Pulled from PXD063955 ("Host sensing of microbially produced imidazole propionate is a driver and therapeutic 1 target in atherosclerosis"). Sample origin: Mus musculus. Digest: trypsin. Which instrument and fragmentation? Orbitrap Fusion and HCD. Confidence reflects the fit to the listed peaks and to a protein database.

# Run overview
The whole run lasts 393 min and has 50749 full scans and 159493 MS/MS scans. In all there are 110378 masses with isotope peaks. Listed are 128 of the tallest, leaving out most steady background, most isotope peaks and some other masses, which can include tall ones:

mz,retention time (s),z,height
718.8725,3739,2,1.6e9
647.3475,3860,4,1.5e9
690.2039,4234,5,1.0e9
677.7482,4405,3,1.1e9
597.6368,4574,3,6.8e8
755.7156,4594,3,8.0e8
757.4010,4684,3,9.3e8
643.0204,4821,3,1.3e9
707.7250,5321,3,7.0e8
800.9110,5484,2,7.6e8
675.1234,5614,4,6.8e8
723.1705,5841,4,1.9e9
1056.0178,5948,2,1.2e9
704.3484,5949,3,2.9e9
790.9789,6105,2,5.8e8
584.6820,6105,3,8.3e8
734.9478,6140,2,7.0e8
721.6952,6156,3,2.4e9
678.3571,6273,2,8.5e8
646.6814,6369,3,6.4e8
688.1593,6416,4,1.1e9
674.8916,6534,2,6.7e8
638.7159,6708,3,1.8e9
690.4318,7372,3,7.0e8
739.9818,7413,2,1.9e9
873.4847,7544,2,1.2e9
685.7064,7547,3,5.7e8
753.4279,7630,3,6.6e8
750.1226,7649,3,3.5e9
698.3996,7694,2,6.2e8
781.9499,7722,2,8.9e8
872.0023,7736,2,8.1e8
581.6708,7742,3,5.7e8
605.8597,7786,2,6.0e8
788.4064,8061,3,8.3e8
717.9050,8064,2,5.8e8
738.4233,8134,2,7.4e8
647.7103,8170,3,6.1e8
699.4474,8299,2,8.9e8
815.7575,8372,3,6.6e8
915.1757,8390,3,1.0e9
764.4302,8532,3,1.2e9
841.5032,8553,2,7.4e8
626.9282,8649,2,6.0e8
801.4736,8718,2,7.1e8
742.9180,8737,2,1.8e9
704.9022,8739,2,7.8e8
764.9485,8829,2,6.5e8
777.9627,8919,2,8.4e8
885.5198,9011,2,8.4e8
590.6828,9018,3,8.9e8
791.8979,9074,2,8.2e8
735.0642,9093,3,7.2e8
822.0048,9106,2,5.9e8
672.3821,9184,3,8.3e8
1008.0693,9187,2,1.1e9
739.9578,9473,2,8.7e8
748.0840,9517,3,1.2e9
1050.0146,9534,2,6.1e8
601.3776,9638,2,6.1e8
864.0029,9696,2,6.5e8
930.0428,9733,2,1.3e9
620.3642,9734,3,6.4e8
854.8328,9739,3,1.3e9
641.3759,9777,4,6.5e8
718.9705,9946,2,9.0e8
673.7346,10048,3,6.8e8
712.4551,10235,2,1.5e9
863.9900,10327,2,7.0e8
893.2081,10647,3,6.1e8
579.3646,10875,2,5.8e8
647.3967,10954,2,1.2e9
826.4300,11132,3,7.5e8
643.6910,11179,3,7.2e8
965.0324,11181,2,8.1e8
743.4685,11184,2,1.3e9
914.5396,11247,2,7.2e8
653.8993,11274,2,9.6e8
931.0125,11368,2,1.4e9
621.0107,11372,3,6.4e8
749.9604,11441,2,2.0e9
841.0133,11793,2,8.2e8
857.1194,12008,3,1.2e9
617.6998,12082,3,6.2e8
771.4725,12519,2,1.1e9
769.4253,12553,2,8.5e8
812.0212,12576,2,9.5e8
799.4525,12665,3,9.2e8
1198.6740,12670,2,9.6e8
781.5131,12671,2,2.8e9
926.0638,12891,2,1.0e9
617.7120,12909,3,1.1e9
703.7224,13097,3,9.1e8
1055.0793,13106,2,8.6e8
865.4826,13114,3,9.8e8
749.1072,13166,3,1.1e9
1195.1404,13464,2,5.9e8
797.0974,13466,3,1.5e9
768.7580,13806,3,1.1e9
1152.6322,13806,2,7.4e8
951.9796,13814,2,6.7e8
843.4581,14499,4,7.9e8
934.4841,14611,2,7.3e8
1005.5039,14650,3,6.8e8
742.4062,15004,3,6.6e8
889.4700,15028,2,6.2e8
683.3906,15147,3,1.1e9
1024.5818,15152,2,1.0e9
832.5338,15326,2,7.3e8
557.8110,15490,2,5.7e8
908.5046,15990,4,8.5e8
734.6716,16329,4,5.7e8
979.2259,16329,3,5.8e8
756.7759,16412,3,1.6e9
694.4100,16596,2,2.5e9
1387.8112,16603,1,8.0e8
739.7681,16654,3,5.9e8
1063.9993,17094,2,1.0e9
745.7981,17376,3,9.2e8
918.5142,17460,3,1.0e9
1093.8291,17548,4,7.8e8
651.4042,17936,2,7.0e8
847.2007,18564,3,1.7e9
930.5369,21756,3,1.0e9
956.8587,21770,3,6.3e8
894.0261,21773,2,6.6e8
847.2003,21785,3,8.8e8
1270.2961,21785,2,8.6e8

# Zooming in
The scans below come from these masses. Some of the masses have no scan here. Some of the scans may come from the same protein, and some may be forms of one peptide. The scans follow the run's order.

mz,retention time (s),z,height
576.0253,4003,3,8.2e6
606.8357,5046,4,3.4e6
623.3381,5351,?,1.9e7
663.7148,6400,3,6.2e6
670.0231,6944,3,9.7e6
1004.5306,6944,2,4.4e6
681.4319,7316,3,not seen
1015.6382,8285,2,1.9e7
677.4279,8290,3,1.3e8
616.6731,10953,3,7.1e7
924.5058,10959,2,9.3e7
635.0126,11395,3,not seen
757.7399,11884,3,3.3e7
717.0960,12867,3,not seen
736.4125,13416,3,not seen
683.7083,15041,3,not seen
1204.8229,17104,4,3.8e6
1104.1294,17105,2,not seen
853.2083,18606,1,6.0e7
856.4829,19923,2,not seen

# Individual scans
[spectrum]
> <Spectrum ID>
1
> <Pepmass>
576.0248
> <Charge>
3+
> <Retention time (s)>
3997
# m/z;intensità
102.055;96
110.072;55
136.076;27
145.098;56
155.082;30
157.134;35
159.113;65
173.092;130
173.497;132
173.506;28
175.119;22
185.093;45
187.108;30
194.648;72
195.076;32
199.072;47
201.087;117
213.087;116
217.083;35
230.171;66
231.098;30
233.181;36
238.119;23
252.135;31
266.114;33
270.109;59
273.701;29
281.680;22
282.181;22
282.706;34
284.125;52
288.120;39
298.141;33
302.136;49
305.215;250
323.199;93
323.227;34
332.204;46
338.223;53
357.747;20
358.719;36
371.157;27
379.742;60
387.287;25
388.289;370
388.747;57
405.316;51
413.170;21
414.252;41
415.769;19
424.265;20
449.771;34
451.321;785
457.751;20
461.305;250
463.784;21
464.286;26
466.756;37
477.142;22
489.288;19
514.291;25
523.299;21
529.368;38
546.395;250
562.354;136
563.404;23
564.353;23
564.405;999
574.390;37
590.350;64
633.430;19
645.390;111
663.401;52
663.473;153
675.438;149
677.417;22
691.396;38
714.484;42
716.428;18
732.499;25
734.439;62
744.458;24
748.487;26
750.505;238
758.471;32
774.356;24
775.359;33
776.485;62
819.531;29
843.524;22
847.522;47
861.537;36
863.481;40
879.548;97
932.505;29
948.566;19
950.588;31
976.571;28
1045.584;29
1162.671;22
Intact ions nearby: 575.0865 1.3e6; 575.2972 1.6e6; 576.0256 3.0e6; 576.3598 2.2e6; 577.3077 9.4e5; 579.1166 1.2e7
Proposed peptide: LK[+304.2071]ETAESVLK[+304.2071]
Conf.: confident
Peak annotations: 102.06 is immonium E, 145.10 is TA-CO internal, 155.08 is TA-H2O internal, 159.11 is SV-CO internal, 173.09 is TA internal, 187.11 is SV internal, 199.07 is ES-H2O internal, 201.09 is AE internal, 213.09 is ET-H2O internal, 217.08 is ES internal, 231.10 is ET internal, 270.11 is AES-H2O internal, 273.70 is b2 2+, 282.71 is y2 2+, 284.13 is ETA-H2O internal, 288.12 is AES internal, 302.14 is ETA internal, 305.22 is tag ion, 338.22 is b3 2+, 379.74 is b4-H2O 2+, 388.75 is b4 2+, 424.27 is b5 2+, 451.32 is y1, 523.30 is b7-H2O 2+, 529.37 is b2-NH3, 546.40 is b2, 562.35 is K[+304.2071]E internal, 564.41 is y2, 645.39 is K[+304.2071]ET-H2O internal, 663.40 is K[+304.2071]ET internal, 663.47 is y3, 675.44 is b3, 732.50 is y4-H2O, 734.44 is K[+304.2071]ETA internal, 748.49 is a4, 750.51 is y4, 758.47 is b4-H2O, 776.49 is b4, 819.53 is a5, 847.52 is b5, 861.54 is y5-H2O, 879.55 is y5, 948.57 is a6, 950.59 is y6, 976.57 is b6, 1045.58 is b7-H2O, 1162.67 is b8

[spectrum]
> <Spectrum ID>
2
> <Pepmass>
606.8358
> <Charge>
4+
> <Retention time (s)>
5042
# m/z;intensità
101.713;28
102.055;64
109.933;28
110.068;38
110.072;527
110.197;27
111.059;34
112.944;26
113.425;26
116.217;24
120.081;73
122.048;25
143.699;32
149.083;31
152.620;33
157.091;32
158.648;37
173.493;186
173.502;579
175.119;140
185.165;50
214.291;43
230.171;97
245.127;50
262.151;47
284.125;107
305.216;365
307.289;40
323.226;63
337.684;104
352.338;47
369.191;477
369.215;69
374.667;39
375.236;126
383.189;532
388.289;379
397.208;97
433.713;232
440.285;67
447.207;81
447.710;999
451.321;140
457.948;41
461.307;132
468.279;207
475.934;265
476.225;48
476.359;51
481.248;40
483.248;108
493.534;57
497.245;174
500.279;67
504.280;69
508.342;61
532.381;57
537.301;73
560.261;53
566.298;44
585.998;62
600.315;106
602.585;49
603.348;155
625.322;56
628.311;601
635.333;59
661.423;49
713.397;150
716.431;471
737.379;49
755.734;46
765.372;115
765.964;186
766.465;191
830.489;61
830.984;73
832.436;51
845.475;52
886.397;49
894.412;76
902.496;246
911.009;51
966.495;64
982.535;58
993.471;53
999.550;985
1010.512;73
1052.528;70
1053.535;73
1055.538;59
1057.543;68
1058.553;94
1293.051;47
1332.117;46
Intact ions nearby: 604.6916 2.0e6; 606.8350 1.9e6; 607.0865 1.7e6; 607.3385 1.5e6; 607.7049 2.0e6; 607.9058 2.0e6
Proposed peptide: [+304.2071]-YC[+57.0215]HEVK[+304.2071]PGEIVEISR
Conf.: confident
Peak annotations: 102.06 is immonium E, 110.07 is immonium H, 175.12 is y1, 245.13 is y2-NH3, 262.15 is y2, 284.13 is PGE internal, 305.22 is tag ion, 375.24 is y3, 383.19 is b3 2+, 397.21 is PGEI internal, 440.29 is a1, 447.71 is b4 2+, 468.28 is b1, 475.93 is b6 3+, 497.25 is b5 2+, 500.28 is y9 2+, 504.28 is y4, 532.38 is VK[+304.2071] internal, 600.32 is a2, 602.59 is p-NH3 4+, 603.35 is y5, 625.32 is PGEIVE internal, 628.31 is b2, 661.42 is EVK[+304.2071] internal, 713.40 is b6 2+, 716.43 is y6, 737.38 is a3, 765.37 is b3, 765.96 is y11 2+, 766.47 is y11 2+ isotope, 830.49 is y12 2+, 830.98 is y12 2+ isotope, 845.48 is y7, 894.41 is b4, 902.50 is y8, 999.55 is y9

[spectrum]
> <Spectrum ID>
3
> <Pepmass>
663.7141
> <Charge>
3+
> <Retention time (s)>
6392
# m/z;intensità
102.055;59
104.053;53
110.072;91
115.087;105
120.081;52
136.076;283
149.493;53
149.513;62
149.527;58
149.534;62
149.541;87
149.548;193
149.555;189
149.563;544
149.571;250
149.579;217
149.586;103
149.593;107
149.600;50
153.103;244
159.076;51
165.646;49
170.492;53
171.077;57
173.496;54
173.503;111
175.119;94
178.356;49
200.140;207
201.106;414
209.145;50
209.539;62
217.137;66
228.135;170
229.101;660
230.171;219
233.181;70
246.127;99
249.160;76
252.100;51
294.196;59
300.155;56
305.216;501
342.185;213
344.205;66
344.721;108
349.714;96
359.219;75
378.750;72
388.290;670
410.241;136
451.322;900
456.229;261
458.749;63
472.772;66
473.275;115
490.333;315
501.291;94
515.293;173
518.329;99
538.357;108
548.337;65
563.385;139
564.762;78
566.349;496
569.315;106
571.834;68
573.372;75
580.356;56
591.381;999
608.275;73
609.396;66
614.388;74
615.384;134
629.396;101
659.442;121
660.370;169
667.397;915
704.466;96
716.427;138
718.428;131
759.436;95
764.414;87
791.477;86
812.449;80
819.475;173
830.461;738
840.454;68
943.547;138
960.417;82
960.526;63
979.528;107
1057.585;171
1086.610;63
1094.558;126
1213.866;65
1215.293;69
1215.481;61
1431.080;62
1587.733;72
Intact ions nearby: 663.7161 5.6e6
Proposed peptide: TGK[+304.2071]PMINLYTDK[+304.2071]
Conf.: confident
Peak annotations: 104.05 is immonium M, 136.08 is immonium Y, 159.08 is b2, 305.22 is tag ion, 342.19 is PMI internal, 344.72 is b4 2+, 410.24 is b5 2+, 451.32 is y1, 456.23 is PMIN internal, 515.29 is b7-NH3 2+, 548.34 is y2-H2O, 563.39 is a3, 566.35 is y2, 569.32 is PMINL internal, 571.83 is b8-NH3 2+, 573.37 is b3-H2O, 591.38 is b3, 667.40 is y3, 718.43 is GK[+304.2071]PM internal, 791.48 is a5, 812.45 is y4-H2O, 819.48 is b5, 830.46 is y4, 943.55 is y5, 1057.59 is y6

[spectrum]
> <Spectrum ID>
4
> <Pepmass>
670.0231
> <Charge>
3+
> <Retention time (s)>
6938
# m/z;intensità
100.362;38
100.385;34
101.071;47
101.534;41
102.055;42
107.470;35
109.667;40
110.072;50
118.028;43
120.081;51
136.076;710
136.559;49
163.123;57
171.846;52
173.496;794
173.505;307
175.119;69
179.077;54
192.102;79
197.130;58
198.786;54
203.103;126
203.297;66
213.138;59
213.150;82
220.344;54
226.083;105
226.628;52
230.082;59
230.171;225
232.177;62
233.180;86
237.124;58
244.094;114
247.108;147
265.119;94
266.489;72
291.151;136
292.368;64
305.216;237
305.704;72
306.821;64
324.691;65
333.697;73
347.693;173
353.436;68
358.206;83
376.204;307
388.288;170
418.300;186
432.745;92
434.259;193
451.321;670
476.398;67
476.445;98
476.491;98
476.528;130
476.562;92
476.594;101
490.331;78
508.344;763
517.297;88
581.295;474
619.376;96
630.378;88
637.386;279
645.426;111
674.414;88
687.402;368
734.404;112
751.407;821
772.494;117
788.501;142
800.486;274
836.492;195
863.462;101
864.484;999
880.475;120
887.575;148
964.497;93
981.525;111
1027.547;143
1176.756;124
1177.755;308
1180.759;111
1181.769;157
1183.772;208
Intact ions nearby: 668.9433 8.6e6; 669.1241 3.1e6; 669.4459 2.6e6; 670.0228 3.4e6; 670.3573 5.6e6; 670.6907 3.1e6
Proposed peptide: [+304.2071]-EM[+15.9949]LGLYTENEGK[+304.2071]
Conf.: confident
Peak annotations: 102.06 is immonium E, 136.08 is immonium Y, 305.22 is tag ion, 434.26 is b1, 451.32 is y1, 476.59 is y10 3+, 490.33 is y2-H2O, 508.34 is y2, 517.30 is b2-CH4SO, 581.30 is b2, 619.38 is y3-H2O, 630.38 is b3-CH4SO, 637.39 is y3, 687.40 is b4-CH4SO, 734.40 is y4-NH3, 751.41 is b4, 800.49 is b5-CH4SO, 836.49 is a5, 864.48 is b5, 880.48 is y5, 964.50 is y6-NH3, 981.53 is y6, 1027.55 is b6

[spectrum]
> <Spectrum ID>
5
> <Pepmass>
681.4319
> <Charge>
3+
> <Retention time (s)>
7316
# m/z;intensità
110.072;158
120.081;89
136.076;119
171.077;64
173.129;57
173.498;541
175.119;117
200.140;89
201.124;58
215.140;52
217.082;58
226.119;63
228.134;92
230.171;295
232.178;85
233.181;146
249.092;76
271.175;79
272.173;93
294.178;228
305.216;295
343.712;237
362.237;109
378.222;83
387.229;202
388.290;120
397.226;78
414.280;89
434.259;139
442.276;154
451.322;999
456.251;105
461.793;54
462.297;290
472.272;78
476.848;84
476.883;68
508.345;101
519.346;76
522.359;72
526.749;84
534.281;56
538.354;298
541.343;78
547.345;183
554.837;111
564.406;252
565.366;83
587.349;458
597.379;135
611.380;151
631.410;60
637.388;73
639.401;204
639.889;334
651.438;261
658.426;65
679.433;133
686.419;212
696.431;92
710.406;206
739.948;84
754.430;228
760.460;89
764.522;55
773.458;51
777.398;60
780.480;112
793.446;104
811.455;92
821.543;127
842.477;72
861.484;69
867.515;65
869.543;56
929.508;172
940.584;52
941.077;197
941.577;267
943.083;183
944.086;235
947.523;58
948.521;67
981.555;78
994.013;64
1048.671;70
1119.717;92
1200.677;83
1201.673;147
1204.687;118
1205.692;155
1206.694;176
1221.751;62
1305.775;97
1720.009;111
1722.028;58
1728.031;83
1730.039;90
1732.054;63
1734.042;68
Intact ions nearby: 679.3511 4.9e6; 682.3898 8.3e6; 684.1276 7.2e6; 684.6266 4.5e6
Proposed peptide: [+304.2071]-K[+304.2071]ADAGGLGISIK[+304.2071]
Conf.: confident
Peak annotations: 228.13 is GGL internal, 305.22 is tag ion, 451.32 is y1, 462.30 is b3 2+, 554.84 is b6 2+, 564.41 is y2, 611.38 is b7 2+, 639.89 is b8 2+, 651.44 is y3, 696.43 is b9 2+, 739.95 is b10 2+, 764.52 is y4, 821.54 is y5, 1048.67 is y8, 1119.72 is y9, 1221.75 is b7, 1305.78 is y11

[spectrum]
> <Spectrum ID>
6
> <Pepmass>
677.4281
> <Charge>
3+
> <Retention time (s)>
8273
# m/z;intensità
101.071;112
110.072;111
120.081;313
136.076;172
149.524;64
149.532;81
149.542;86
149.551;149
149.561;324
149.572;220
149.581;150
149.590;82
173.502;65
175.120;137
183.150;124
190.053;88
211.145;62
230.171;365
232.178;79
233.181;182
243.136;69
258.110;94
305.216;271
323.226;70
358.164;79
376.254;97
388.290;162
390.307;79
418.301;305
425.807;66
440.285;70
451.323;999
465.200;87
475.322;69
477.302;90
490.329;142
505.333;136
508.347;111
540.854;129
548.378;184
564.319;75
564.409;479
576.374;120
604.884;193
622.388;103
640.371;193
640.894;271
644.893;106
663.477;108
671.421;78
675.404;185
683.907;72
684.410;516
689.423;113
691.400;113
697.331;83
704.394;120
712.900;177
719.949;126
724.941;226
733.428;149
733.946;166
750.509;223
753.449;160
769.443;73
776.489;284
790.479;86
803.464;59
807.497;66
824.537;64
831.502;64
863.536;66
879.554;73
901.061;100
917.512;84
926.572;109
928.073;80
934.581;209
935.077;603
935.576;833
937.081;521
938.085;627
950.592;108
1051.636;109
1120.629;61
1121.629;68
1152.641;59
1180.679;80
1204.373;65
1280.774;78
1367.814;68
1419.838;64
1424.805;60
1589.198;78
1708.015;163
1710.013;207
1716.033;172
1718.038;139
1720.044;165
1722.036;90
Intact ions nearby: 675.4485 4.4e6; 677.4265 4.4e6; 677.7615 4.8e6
Relative to scan 1, this peptide measures about 304.21 Da heavier. The peaks in common include scan 1's y1, y2, y3, y4, y5 and y6. Shifted by that mass, divided by the ion's charge: that scan's b2 2+ to 425.81, b3 2+ to 490.33, b4 2+ to 540.85, b5 2+ to 576.37, b6 to 1280.77.
Proposed peptide: [+304.2071]-LK[+304.2071]ETAESVLK[+304.2071]
Conf.: confident
Peak annotations: 305.22 is tag ion, 390.31 is a1, 418.30 is b1, 425.81 is b2 2+, 440.29 is y5 2+, 451.32 is y1, 490.33 is b3 2+, 540.85 is b4 2+, 564.41 is y2, 576.37 is b5 2+, 640.89 is b6 2+, 663.48 is y3, 675.40 is b7-H2O 2+, 684.41 is b7 2+, 724.94 is b8-H2O 2+, 733.95 is b8 2+, 750.51 is y4, 879.55 is y5, 950.59 is y6, 1051.64 is y7, 1180.68 is y8, 1280.77 is b6, 1367.81 is b7

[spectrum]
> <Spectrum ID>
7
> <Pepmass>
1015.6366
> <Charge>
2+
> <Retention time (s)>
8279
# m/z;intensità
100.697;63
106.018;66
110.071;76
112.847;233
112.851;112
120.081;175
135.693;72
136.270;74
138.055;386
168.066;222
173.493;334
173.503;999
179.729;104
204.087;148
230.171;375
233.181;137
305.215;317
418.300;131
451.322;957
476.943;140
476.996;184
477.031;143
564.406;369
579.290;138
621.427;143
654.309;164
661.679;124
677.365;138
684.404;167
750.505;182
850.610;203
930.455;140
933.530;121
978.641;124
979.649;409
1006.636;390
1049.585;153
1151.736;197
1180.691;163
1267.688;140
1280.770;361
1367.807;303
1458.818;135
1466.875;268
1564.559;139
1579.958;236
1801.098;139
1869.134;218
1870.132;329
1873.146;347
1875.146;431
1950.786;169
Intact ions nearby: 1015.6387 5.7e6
Same neutral mass as scan 6, in a different charge state and at about the same time. Shared peaks include that scan's b1, b6, b7, b7 2+, y1, y2, y4 and y8.
Proposed peptide: [+304.2071]-LK[+304.2071]ETAESVLK[+304.2071]
Conf.: confident
Peak annotations: 305.22 is tag ion, 418.30 is b1, 451.32 is y1, 564.41 is y2, 684.40 is b7 2+, 750.51 is y4, 850.61 is b2, 979.65 is b3, 1006.64 is p-H2O 2+, 1151.74 is b5, 1180.69 is y8, 1280.77 is b6, 1367.81 is b7, 1466.88 is b8, 1579.96 is b9

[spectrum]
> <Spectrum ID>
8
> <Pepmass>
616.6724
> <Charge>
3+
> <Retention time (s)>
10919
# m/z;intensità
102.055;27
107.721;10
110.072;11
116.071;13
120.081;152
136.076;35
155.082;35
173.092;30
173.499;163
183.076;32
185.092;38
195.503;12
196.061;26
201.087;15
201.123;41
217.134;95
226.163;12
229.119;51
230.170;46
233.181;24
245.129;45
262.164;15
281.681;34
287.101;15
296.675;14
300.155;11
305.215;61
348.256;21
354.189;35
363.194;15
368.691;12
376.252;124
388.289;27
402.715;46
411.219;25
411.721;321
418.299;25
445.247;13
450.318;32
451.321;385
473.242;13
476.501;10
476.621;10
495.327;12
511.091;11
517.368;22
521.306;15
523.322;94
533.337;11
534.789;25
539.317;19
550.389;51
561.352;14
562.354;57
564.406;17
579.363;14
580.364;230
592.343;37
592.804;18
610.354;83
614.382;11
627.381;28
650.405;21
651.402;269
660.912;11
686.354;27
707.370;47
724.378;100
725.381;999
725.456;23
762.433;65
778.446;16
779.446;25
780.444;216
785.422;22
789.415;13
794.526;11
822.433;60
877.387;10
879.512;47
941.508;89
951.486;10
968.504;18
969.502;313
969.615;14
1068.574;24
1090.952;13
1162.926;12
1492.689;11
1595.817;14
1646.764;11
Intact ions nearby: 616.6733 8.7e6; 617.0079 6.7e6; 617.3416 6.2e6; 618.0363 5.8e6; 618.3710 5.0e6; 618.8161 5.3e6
Proposed peptide: [+304.2071]-AFSDPFVEAEK[+304.2071]
Conf.: confident
Peak annotations: 102.06 is immonium E, 120.08 is immonium F, 173.09 is EA-CO internal, 183.08 is EA-H2O internal, 201.09 is EA internal, 201.12 is VE-CO internal, 217.13 is PF-CO internal, 226.16 is y1 2+, 229.12 is VE internal, 245.13 is PF internal, 281.68 is y2-H2O 2+, 300.16 is VEA internal, 305.22 is tag ion, 348.26 is a1, 376.25 is b1, 451.32 is y1, 473.24 is PFVE internal, 495.33 is a2, 523.32 is b2, 562.35 is y2-H2O, 580.36 is y2, 592.34 is b3-H2O, 610.35 is b3, 651.40 is y3, 707.37 is b4-H2O, 725.38 is b4, 762.43 is y4-H2O, 780.44 is y4, 822.43 is b5, 879.51 is y5, 941.51 is a6, 951.49 is b6-H2O, 969.50 is b6, 1068.57 is b7

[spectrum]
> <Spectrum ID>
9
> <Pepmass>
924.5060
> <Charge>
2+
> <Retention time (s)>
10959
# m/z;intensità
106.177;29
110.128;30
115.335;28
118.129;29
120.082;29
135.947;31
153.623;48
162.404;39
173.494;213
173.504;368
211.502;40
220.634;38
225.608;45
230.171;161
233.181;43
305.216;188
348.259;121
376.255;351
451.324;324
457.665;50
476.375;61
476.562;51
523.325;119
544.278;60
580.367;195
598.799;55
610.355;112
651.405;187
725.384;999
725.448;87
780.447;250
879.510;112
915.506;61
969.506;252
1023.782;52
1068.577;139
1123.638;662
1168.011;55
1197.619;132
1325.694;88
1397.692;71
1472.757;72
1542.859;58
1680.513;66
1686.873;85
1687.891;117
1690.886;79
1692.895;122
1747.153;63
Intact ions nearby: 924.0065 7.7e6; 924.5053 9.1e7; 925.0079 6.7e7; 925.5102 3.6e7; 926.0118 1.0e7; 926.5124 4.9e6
The same neutral mass as scan 8, at another charge. Shared peaks include that scan's b4, b6, b7, y1, y2, y3, y4 and y5.
Proposed peptide: [+304.2071]-AFSDPFVEAEK[+304.2071]
Conf.: confident
Peak annotations: 120.08 is immonium F, 305.22 is tag ion, 348.26 is a1, 376.26 is b1, 451.32 is y1, 523.33 is b2, 544.28 is PFVEA internal, 580.37 is y2, 610.36 is b3, 651.41 is y3, 725.38 is b4, 780.45 is y4, 879.51 is y5, 915.51 is p-H2O 2+, 969.51 is b6, 1068.58 is b7, 1123.64 is y7, 1197.62 is b8, 1325.69 is y9, 1397.69 is b10, 1472.76 is y10

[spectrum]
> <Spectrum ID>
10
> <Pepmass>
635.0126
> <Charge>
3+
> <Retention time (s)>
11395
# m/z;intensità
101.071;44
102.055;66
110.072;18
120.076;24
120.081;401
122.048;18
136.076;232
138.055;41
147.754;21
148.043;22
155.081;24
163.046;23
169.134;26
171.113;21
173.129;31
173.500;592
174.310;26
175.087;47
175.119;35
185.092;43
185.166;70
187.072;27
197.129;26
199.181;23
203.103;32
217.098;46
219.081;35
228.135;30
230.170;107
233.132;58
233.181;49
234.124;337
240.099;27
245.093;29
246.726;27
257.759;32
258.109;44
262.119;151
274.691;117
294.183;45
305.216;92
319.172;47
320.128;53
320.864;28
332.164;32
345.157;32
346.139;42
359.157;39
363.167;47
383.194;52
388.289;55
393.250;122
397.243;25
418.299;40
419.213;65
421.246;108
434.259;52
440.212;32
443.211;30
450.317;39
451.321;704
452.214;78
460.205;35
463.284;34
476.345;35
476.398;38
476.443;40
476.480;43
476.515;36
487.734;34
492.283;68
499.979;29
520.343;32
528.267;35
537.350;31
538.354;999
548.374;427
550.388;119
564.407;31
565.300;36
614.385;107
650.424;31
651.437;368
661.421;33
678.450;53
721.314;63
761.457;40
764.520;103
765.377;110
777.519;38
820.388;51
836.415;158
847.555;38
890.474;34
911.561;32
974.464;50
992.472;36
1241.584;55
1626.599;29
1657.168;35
Proposed peptide: NFTTEQVTAM[+15.9949]LLSK[+304.2071]
Conf.: confident
Peak annotations: 101.07 is immonium Q, 102.06 is immonium E, 120.08 is immonium F, 185.09 is TT-H2O internal, 203.10 is TT internal, 219.08 is AM[+15.9949] internal, 228.14 is QV internal, 234.12 is a2, 240.10 is EQ-H2O internal, 245.09 is b2-NH3, 258.11 is EQ internal, 262.12 is b2, 305.22 is tag ion, 320.13 is TAM[+15.9949] internal, 332.16 is AM[+15.9949]L internal, 345.16 is b3-H2O, 346.14 is b3-NH3, 359.16 is TEQ internal, 363.17 is b3, 451.32 is y1, 460.21 is TTEQ internal, 520.34 is y2-H2O, 538.35 is y2, 651.44 is y3, 721.31 is b6, 764.52 is y4, 820.39 is b7, 847.56 is y5-CH4SO, 911.56 is y5, 974.46 is b9-H2O, 992.47 is b9

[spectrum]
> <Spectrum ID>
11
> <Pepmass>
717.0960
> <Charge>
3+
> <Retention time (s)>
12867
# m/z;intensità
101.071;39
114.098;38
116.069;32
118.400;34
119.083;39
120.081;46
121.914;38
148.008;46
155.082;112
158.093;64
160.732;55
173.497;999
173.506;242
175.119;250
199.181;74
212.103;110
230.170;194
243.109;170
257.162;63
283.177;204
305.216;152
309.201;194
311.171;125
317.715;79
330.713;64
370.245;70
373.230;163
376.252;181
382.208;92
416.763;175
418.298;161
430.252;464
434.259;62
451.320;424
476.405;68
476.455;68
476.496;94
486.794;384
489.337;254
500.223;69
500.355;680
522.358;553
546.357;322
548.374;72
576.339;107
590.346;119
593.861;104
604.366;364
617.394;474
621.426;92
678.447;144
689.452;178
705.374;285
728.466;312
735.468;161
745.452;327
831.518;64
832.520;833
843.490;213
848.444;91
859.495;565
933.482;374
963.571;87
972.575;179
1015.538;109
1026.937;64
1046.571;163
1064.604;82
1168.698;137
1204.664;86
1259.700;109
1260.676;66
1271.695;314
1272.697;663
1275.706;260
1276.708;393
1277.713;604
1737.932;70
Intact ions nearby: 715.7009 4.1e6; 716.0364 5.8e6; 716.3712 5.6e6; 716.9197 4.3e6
Proposed peptide: [+304.2071]-AIGAQNLLTMPGGVAK[+304.2071]
Conf.: confident
Peak annotations: 101.07 is immonium Q, 212.10 is PGG internal, 305.22 is tag ion, 311.17 is PGGV internal, 376.25 is b1, 382.21 is PGGVA internal, 416.76 is y6 2+, 451.32 is y1, 489.34 is b2, 522.36 is y2, 546.36 is b3, 617.39 is b4, 621.43 is y3, 678.45 is y4, 735.47 is y5, 745.45 is b5, 832.52 is y6, 859.50 is b6, 972.58 is b7, 1064.60 is y8, 1168.70 is b9-H2O
Apparently also in the isolation window: [+304.2071]-LGDDIDLIVR/2 at m/z 716.92, with 175.12 is y1, 500.36 is y4, 590.35 is b3, 705.37 is b4, 728.47 is y6, 843.49 is y7, 933.48 is b6, 1015.54 is y9, 1046.57 is b7

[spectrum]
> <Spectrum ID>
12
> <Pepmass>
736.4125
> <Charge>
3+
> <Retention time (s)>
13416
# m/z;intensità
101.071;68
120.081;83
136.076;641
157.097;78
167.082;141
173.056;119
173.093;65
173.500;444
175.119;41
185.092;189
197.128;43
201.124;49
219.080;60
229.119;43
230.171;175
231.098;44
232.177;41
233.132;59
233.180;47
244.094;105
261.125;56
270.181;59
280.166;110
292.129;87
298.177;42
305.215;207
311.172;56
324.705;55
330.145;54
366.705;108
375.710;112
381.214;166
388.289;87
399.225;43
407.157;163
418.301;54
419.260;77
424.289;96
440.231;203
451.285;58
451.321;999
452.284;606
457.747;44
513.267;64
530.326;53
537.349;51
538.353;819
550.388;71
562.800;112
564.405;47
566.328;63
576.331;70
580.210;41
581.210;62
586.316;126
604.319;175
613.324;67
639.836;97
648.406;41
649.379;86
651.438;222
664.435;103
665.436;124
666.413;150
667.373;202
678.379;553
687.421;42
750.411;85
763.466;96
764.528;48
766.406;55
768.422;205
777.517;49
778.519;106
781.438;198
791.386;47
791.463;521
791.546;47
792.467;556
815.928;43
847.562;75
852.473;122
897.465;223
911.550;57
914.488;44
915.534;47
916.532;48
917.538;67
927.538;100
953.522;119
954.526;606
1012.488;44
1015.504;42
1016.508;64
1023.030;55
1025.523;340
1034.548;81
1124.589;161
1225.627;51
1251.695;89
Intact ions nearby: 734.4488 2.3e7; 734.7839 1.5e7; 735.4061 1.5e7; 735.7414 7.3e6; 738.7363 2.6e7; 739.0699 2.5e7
Against scan 10, this peptide measures about 304.20 Da heavier. Shared peaks include that scan's y1, y2, y3, y4 and y5. Moved by the same mass: that scan's b2 to 566.33, b3 to 667.37, b6 to 1025.52, b7 to 1124.59.
Proposed peptide: [+304.2071]-NFTTEQVTAM[+15.9949]LLSK[+304.2071]
Conf.: confident
Peak annotations: 101.07 is immonium Q, 120.08 is immonium F, 305.22 is tag ion, 419.26 is b1, 451.32 is y1, 538.35 is y2, 566.33 is b2, 651.44 is y3, 667.37 is b3, 750.41 is b4-H2O, 764.53 is y4, 768.42 is b4, 847.56 is y5-CH4SO, 897.47 is b5, 911.55 is y5, 1025.52 is b6, 1124.59 is b7, 1225.63 is b8
Apparently also in the isolation window: [+304.2071]-FPEIYPSITADQSK[+304.2071]/3 at m/z 735.41, with 666.41 is y3, 678.38 is b3, 781.44 is y4, 791.46 is b4, 852.47 is y5, 953.52 is y6, 954.53 is b5, 1251.70 is b8

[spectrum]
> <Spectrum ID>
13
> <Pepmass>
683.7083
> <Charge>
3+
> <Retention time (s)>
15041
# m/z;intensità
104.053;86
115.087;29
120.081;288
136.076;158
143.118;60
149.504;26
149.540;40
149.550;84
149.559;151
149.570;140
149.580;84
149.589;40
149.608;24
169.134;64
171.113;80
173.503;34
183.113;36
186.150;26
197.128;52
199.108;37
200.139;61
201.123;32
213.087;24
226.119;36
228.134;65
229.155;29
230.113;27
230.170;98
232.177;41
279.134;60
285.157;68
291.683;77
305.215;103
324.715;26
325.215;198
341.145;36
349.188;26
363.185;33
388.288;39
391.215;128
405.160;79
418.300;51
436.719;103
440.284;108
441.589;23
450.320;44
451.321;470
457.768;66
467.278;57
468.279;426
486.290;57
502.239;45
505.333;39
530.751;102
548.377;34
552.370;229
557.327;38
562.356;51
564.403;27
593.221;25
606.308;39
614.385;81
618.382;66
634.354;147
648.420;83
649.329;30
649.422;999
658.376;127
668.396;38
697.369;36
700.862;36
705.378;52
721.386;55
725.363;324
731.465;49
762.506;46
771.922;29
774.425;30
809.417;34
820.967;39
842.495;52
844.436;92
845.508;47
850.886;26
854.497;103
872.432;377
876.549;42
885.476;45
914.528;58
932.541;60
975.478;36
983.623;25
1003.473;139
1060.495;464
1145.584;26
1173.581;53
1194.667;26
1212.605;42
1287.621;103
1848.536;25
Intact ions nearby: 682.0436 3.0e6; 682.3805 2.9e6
Proposed peptide: [+304.2071]-YPC[+57.0215]FMGINIPTK[+304.2071]
Conf.: confident
Peak annotations: 104.05 is immonium M, 120.08 is immonium F, 136.08 is immonium Y, 143.12 is GI-CO internal, 171.11 is GI internal, 199.11 is PT internal, 200.14 is IN-CO internal, 228.13 is IN internal, 285.16 is GIN internal, 305.22 is tag ion, 325.22 is y3 2+, 405.16 is PC[+57.0215]F internal, 440.28 is a1, 451.32 is y1, 468.28 is b1, 552.37 is y2, 593.22 is PC[+57.0215]FMG internal, 649.42 is y3, 697.37 is a3, 725.36 is b3, 762.51 is y4, 844.44 is a4, 872.43 is b4, 876.55 is y5, 975.48 is a5, 1003.47 is b5, 1060.50 is b6, 1145.58 is a7, 1173.58 is b7, 1287.62 is b8

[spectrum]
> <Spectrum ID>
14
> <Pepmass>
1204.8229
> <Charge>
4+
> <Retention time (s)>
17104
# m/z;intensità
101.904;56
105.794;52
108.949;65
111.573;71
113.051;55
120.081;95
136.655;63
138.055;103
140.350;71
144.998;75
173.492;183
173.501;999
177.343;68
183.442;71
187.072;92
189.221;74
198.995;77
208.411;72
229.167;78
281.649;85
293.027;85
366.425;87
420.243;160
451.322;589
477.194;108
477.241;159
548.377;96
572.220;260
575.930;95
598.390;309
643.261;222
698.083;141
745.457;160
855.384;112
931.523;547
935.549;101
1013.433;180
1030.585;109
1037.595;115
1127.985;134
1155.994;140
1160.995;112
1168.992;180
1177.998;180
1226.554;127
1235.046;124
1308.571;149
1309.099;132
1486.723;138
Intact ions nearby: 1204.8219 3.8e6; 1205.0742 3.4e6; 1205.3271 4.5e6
Proposed peptide: [+304.2071]-DYGPRPDADSESDNSDNN[+0.9840]TIFVQGLGEGVSTDQVGEFFK[+304.2071]
Conf.: possible
Could also be: [+304.2071]-DYGPRPDADSESDNSDN[+0.9840]NTIFVQGLGEGVSTDQVGEFFK[+304.2071], unlikely; [+304.2071]-DYGPRPDADSESDNSDNNTIFVQGLGEGVSTDQVGEFFK[+304.2071] selected as M+1, unlikely; [+304.2071]-DYGPRPDADSESDN[+0.9840]SDNNTIFVQGLGEGVSTDQVGEFFK[+304.2071], unlikely
Peak annotations, taking the likeliest candidate: 120.08 is immonium F, 420.24 is b1, 451.32 is y1, 598.39 is y2, 745.46 is y3, 855.38 is b13 2+, 931.52 is y5, 1013.43 is b16 2+, 1030.59 is y6, 1235.05 is b20 2+, 1308.57 is b21 2+

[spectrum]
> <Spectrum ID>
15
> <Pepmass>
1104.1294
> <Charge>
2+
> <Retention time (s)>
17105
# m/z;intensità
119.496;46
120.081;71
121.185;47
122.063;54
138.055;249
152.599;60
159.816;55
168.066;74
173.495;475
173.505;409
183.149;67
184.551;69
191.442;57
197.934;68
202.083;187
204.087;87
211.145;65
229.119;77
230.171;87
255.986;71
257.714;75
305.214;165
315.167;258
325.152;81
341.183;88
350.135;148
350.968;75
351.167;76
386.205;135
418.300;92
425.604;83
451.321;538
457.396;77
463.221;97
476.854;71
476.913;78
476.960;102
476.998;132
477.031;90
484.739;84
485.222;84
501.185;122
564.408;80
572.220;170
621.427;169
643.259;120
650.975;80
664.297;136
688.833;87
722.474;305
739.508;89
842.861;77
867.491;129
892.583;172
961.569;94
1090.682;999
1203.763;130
Proposed peptide: SNLAYDIVQLPTGLTGIK[+304.2071]
Conf.: confident
Peak annotations: 202.08 is b2, 305.21 is tag ion, 315.17 is b3, 350.14 is AYD internal, 386.21 is b4, 451.32 is y1, 463.22 is LAYD internal, 564.41 is y2, 621.43 is y3, 664.30 is b6, 722.47 is y4, 892.58 is y6, 1090.68 is y8, 1203.76 is y9

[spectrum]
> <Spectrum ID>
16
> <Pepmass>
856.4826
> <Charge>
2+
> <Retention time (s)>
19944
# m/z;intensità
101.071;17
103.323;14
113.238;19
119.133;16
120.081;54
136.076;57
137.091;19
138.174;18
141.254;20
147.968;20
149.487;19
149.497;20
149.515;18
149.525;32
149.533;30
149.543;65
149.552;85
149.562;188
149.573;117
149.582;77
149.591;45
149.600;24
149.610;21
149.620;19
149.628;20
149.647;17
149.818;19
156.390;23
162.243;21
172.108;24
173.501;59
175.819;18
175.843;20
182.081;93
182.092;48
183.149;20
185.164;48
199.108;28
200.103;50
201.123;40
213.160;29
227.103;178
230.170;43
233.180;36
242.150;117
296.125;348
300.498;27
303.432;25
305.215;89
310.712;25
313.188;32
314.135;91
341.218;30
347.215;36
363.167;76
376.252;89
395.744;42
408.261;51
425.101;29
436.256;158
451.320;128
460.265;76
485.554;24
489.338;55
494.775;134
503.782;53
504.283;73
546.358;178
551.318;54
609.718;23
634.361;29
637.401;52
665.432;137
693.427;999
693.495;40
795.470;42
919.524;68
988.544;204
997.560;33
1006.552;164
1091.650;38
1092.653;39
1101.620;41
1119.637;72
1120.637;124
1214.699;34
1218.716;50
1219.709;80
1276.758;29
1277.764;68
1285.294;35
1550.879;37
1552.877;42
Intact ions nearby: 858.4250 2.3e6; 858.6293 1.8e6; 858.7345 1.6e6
Proposed peptide: [+304.2071]-ALGFPESLVIQAY
Conf.: confident
Peak annotations: 101.07 is immonium Q, 120.08 is immonium F, 136.08 is immonium Y, 182.08 is y1, 296.13 is PES-H2O internal, 305.22 is tag ion, 313.19 is IQA internal, 314.14 is PES internal, 341.22 is VIQ internal, 363.17 is y3-H2O, 376.25 is b1, 489.34 is b2, 546.36 is b3, 665.43 is a4, 693.43 is b4, 919.52 is b6, 988.54 is b7-H2O, 1006.55 is b7, 1091.65 is a8, 1092.65 is a8 isotope, 1101.62 is b8-H2O, 1119.64 is b8, 1218.72 is b9

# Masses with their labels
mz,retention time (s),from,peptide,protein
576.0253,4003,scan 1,LK[+304.2071]ETAESVLK[+304.2071],Hspa4
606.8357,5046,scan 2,[+304.2071]-YC[+57.0215]HEVK[+304.2071]PGEIVEISR,Ppat
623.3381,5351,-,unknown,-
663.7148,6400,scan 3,TGK[+304.2071]PMINLYTDK[+304.2071],Taf15
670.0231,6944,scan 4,[+304.2071]-EM[+15.9949]LGLYTENEGK[+304.2071],a variant or close relative of Hspa4
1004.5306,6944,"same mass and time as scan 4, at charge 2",[+304.2071]-EM[+15.9949]LGLYTENEGK[+304.2071],a variant or close relative of Hspa4
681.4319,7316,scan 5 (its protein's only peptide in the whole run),[+304.2071]-K[+304.2071]ADAGGLGISIK[+304.2071],Snta1 (rests on one peptide)
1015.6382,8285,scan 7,[+304.2071]-LK[+304.2071]ETAESVLK[+304.2071],Hspa4
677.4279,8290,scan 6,[+304.2071]-LK[+304.2071]ETAESVLK[+304.2071],Hspa4
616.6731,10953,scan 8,[+304.2071]-AFSDPFVEAEK[+304.2071],Hspa4
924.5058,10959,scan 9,[+304.2071]-AFSDPFVEAEK[+304.2071],Hspa4
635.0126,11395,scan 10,NFTTEQVTAM[+15.9949]LLSK[+304.2071],Hspa4
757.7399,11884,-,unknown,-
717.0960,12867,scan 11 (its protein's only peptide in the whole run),[+304.2071]-AIGAQNLLTMPGGVAK[+304.2071],Sh3bp2 (rests on one peptide)
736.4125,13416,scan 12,[+304.2071]-NFTTEQVTAM[+15.9949]LLSK[+304.2071],Hspa4
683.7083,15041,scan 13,[+304.2071]-YPC[+57.0215]FMGINIPTK[+304.2071],Ppat
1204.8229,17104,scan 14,[+304.2071]-DYGPRPDADSESDNSDNN[+0.9840]TIFVQGLGEGVSTDQVGEFFK[+304.2071] (only a guess),"Taf15, if the peptide is right"
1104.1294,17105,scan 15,SNLAYDIVQLPTGLTGIK[+304.2071],Hspa4
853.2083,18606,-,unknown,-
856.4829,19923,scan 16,[+304.2071]-ALGFPESLVIQAY,Rad23a

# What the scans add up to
- Scans 1, 4, 6, 7, 8, 9, 10, 12 and 15: 5 peptides of Heat shock 70 kDa protein 4 (Hspa4, Q61316) or of its close relatives.
- Scans 2 and 13: 2 peptides of Amidophosphoribosyltransferase (Ppat, Q8CIH9). These scans cover residues 246-260 and 424-435 of its 517 residues.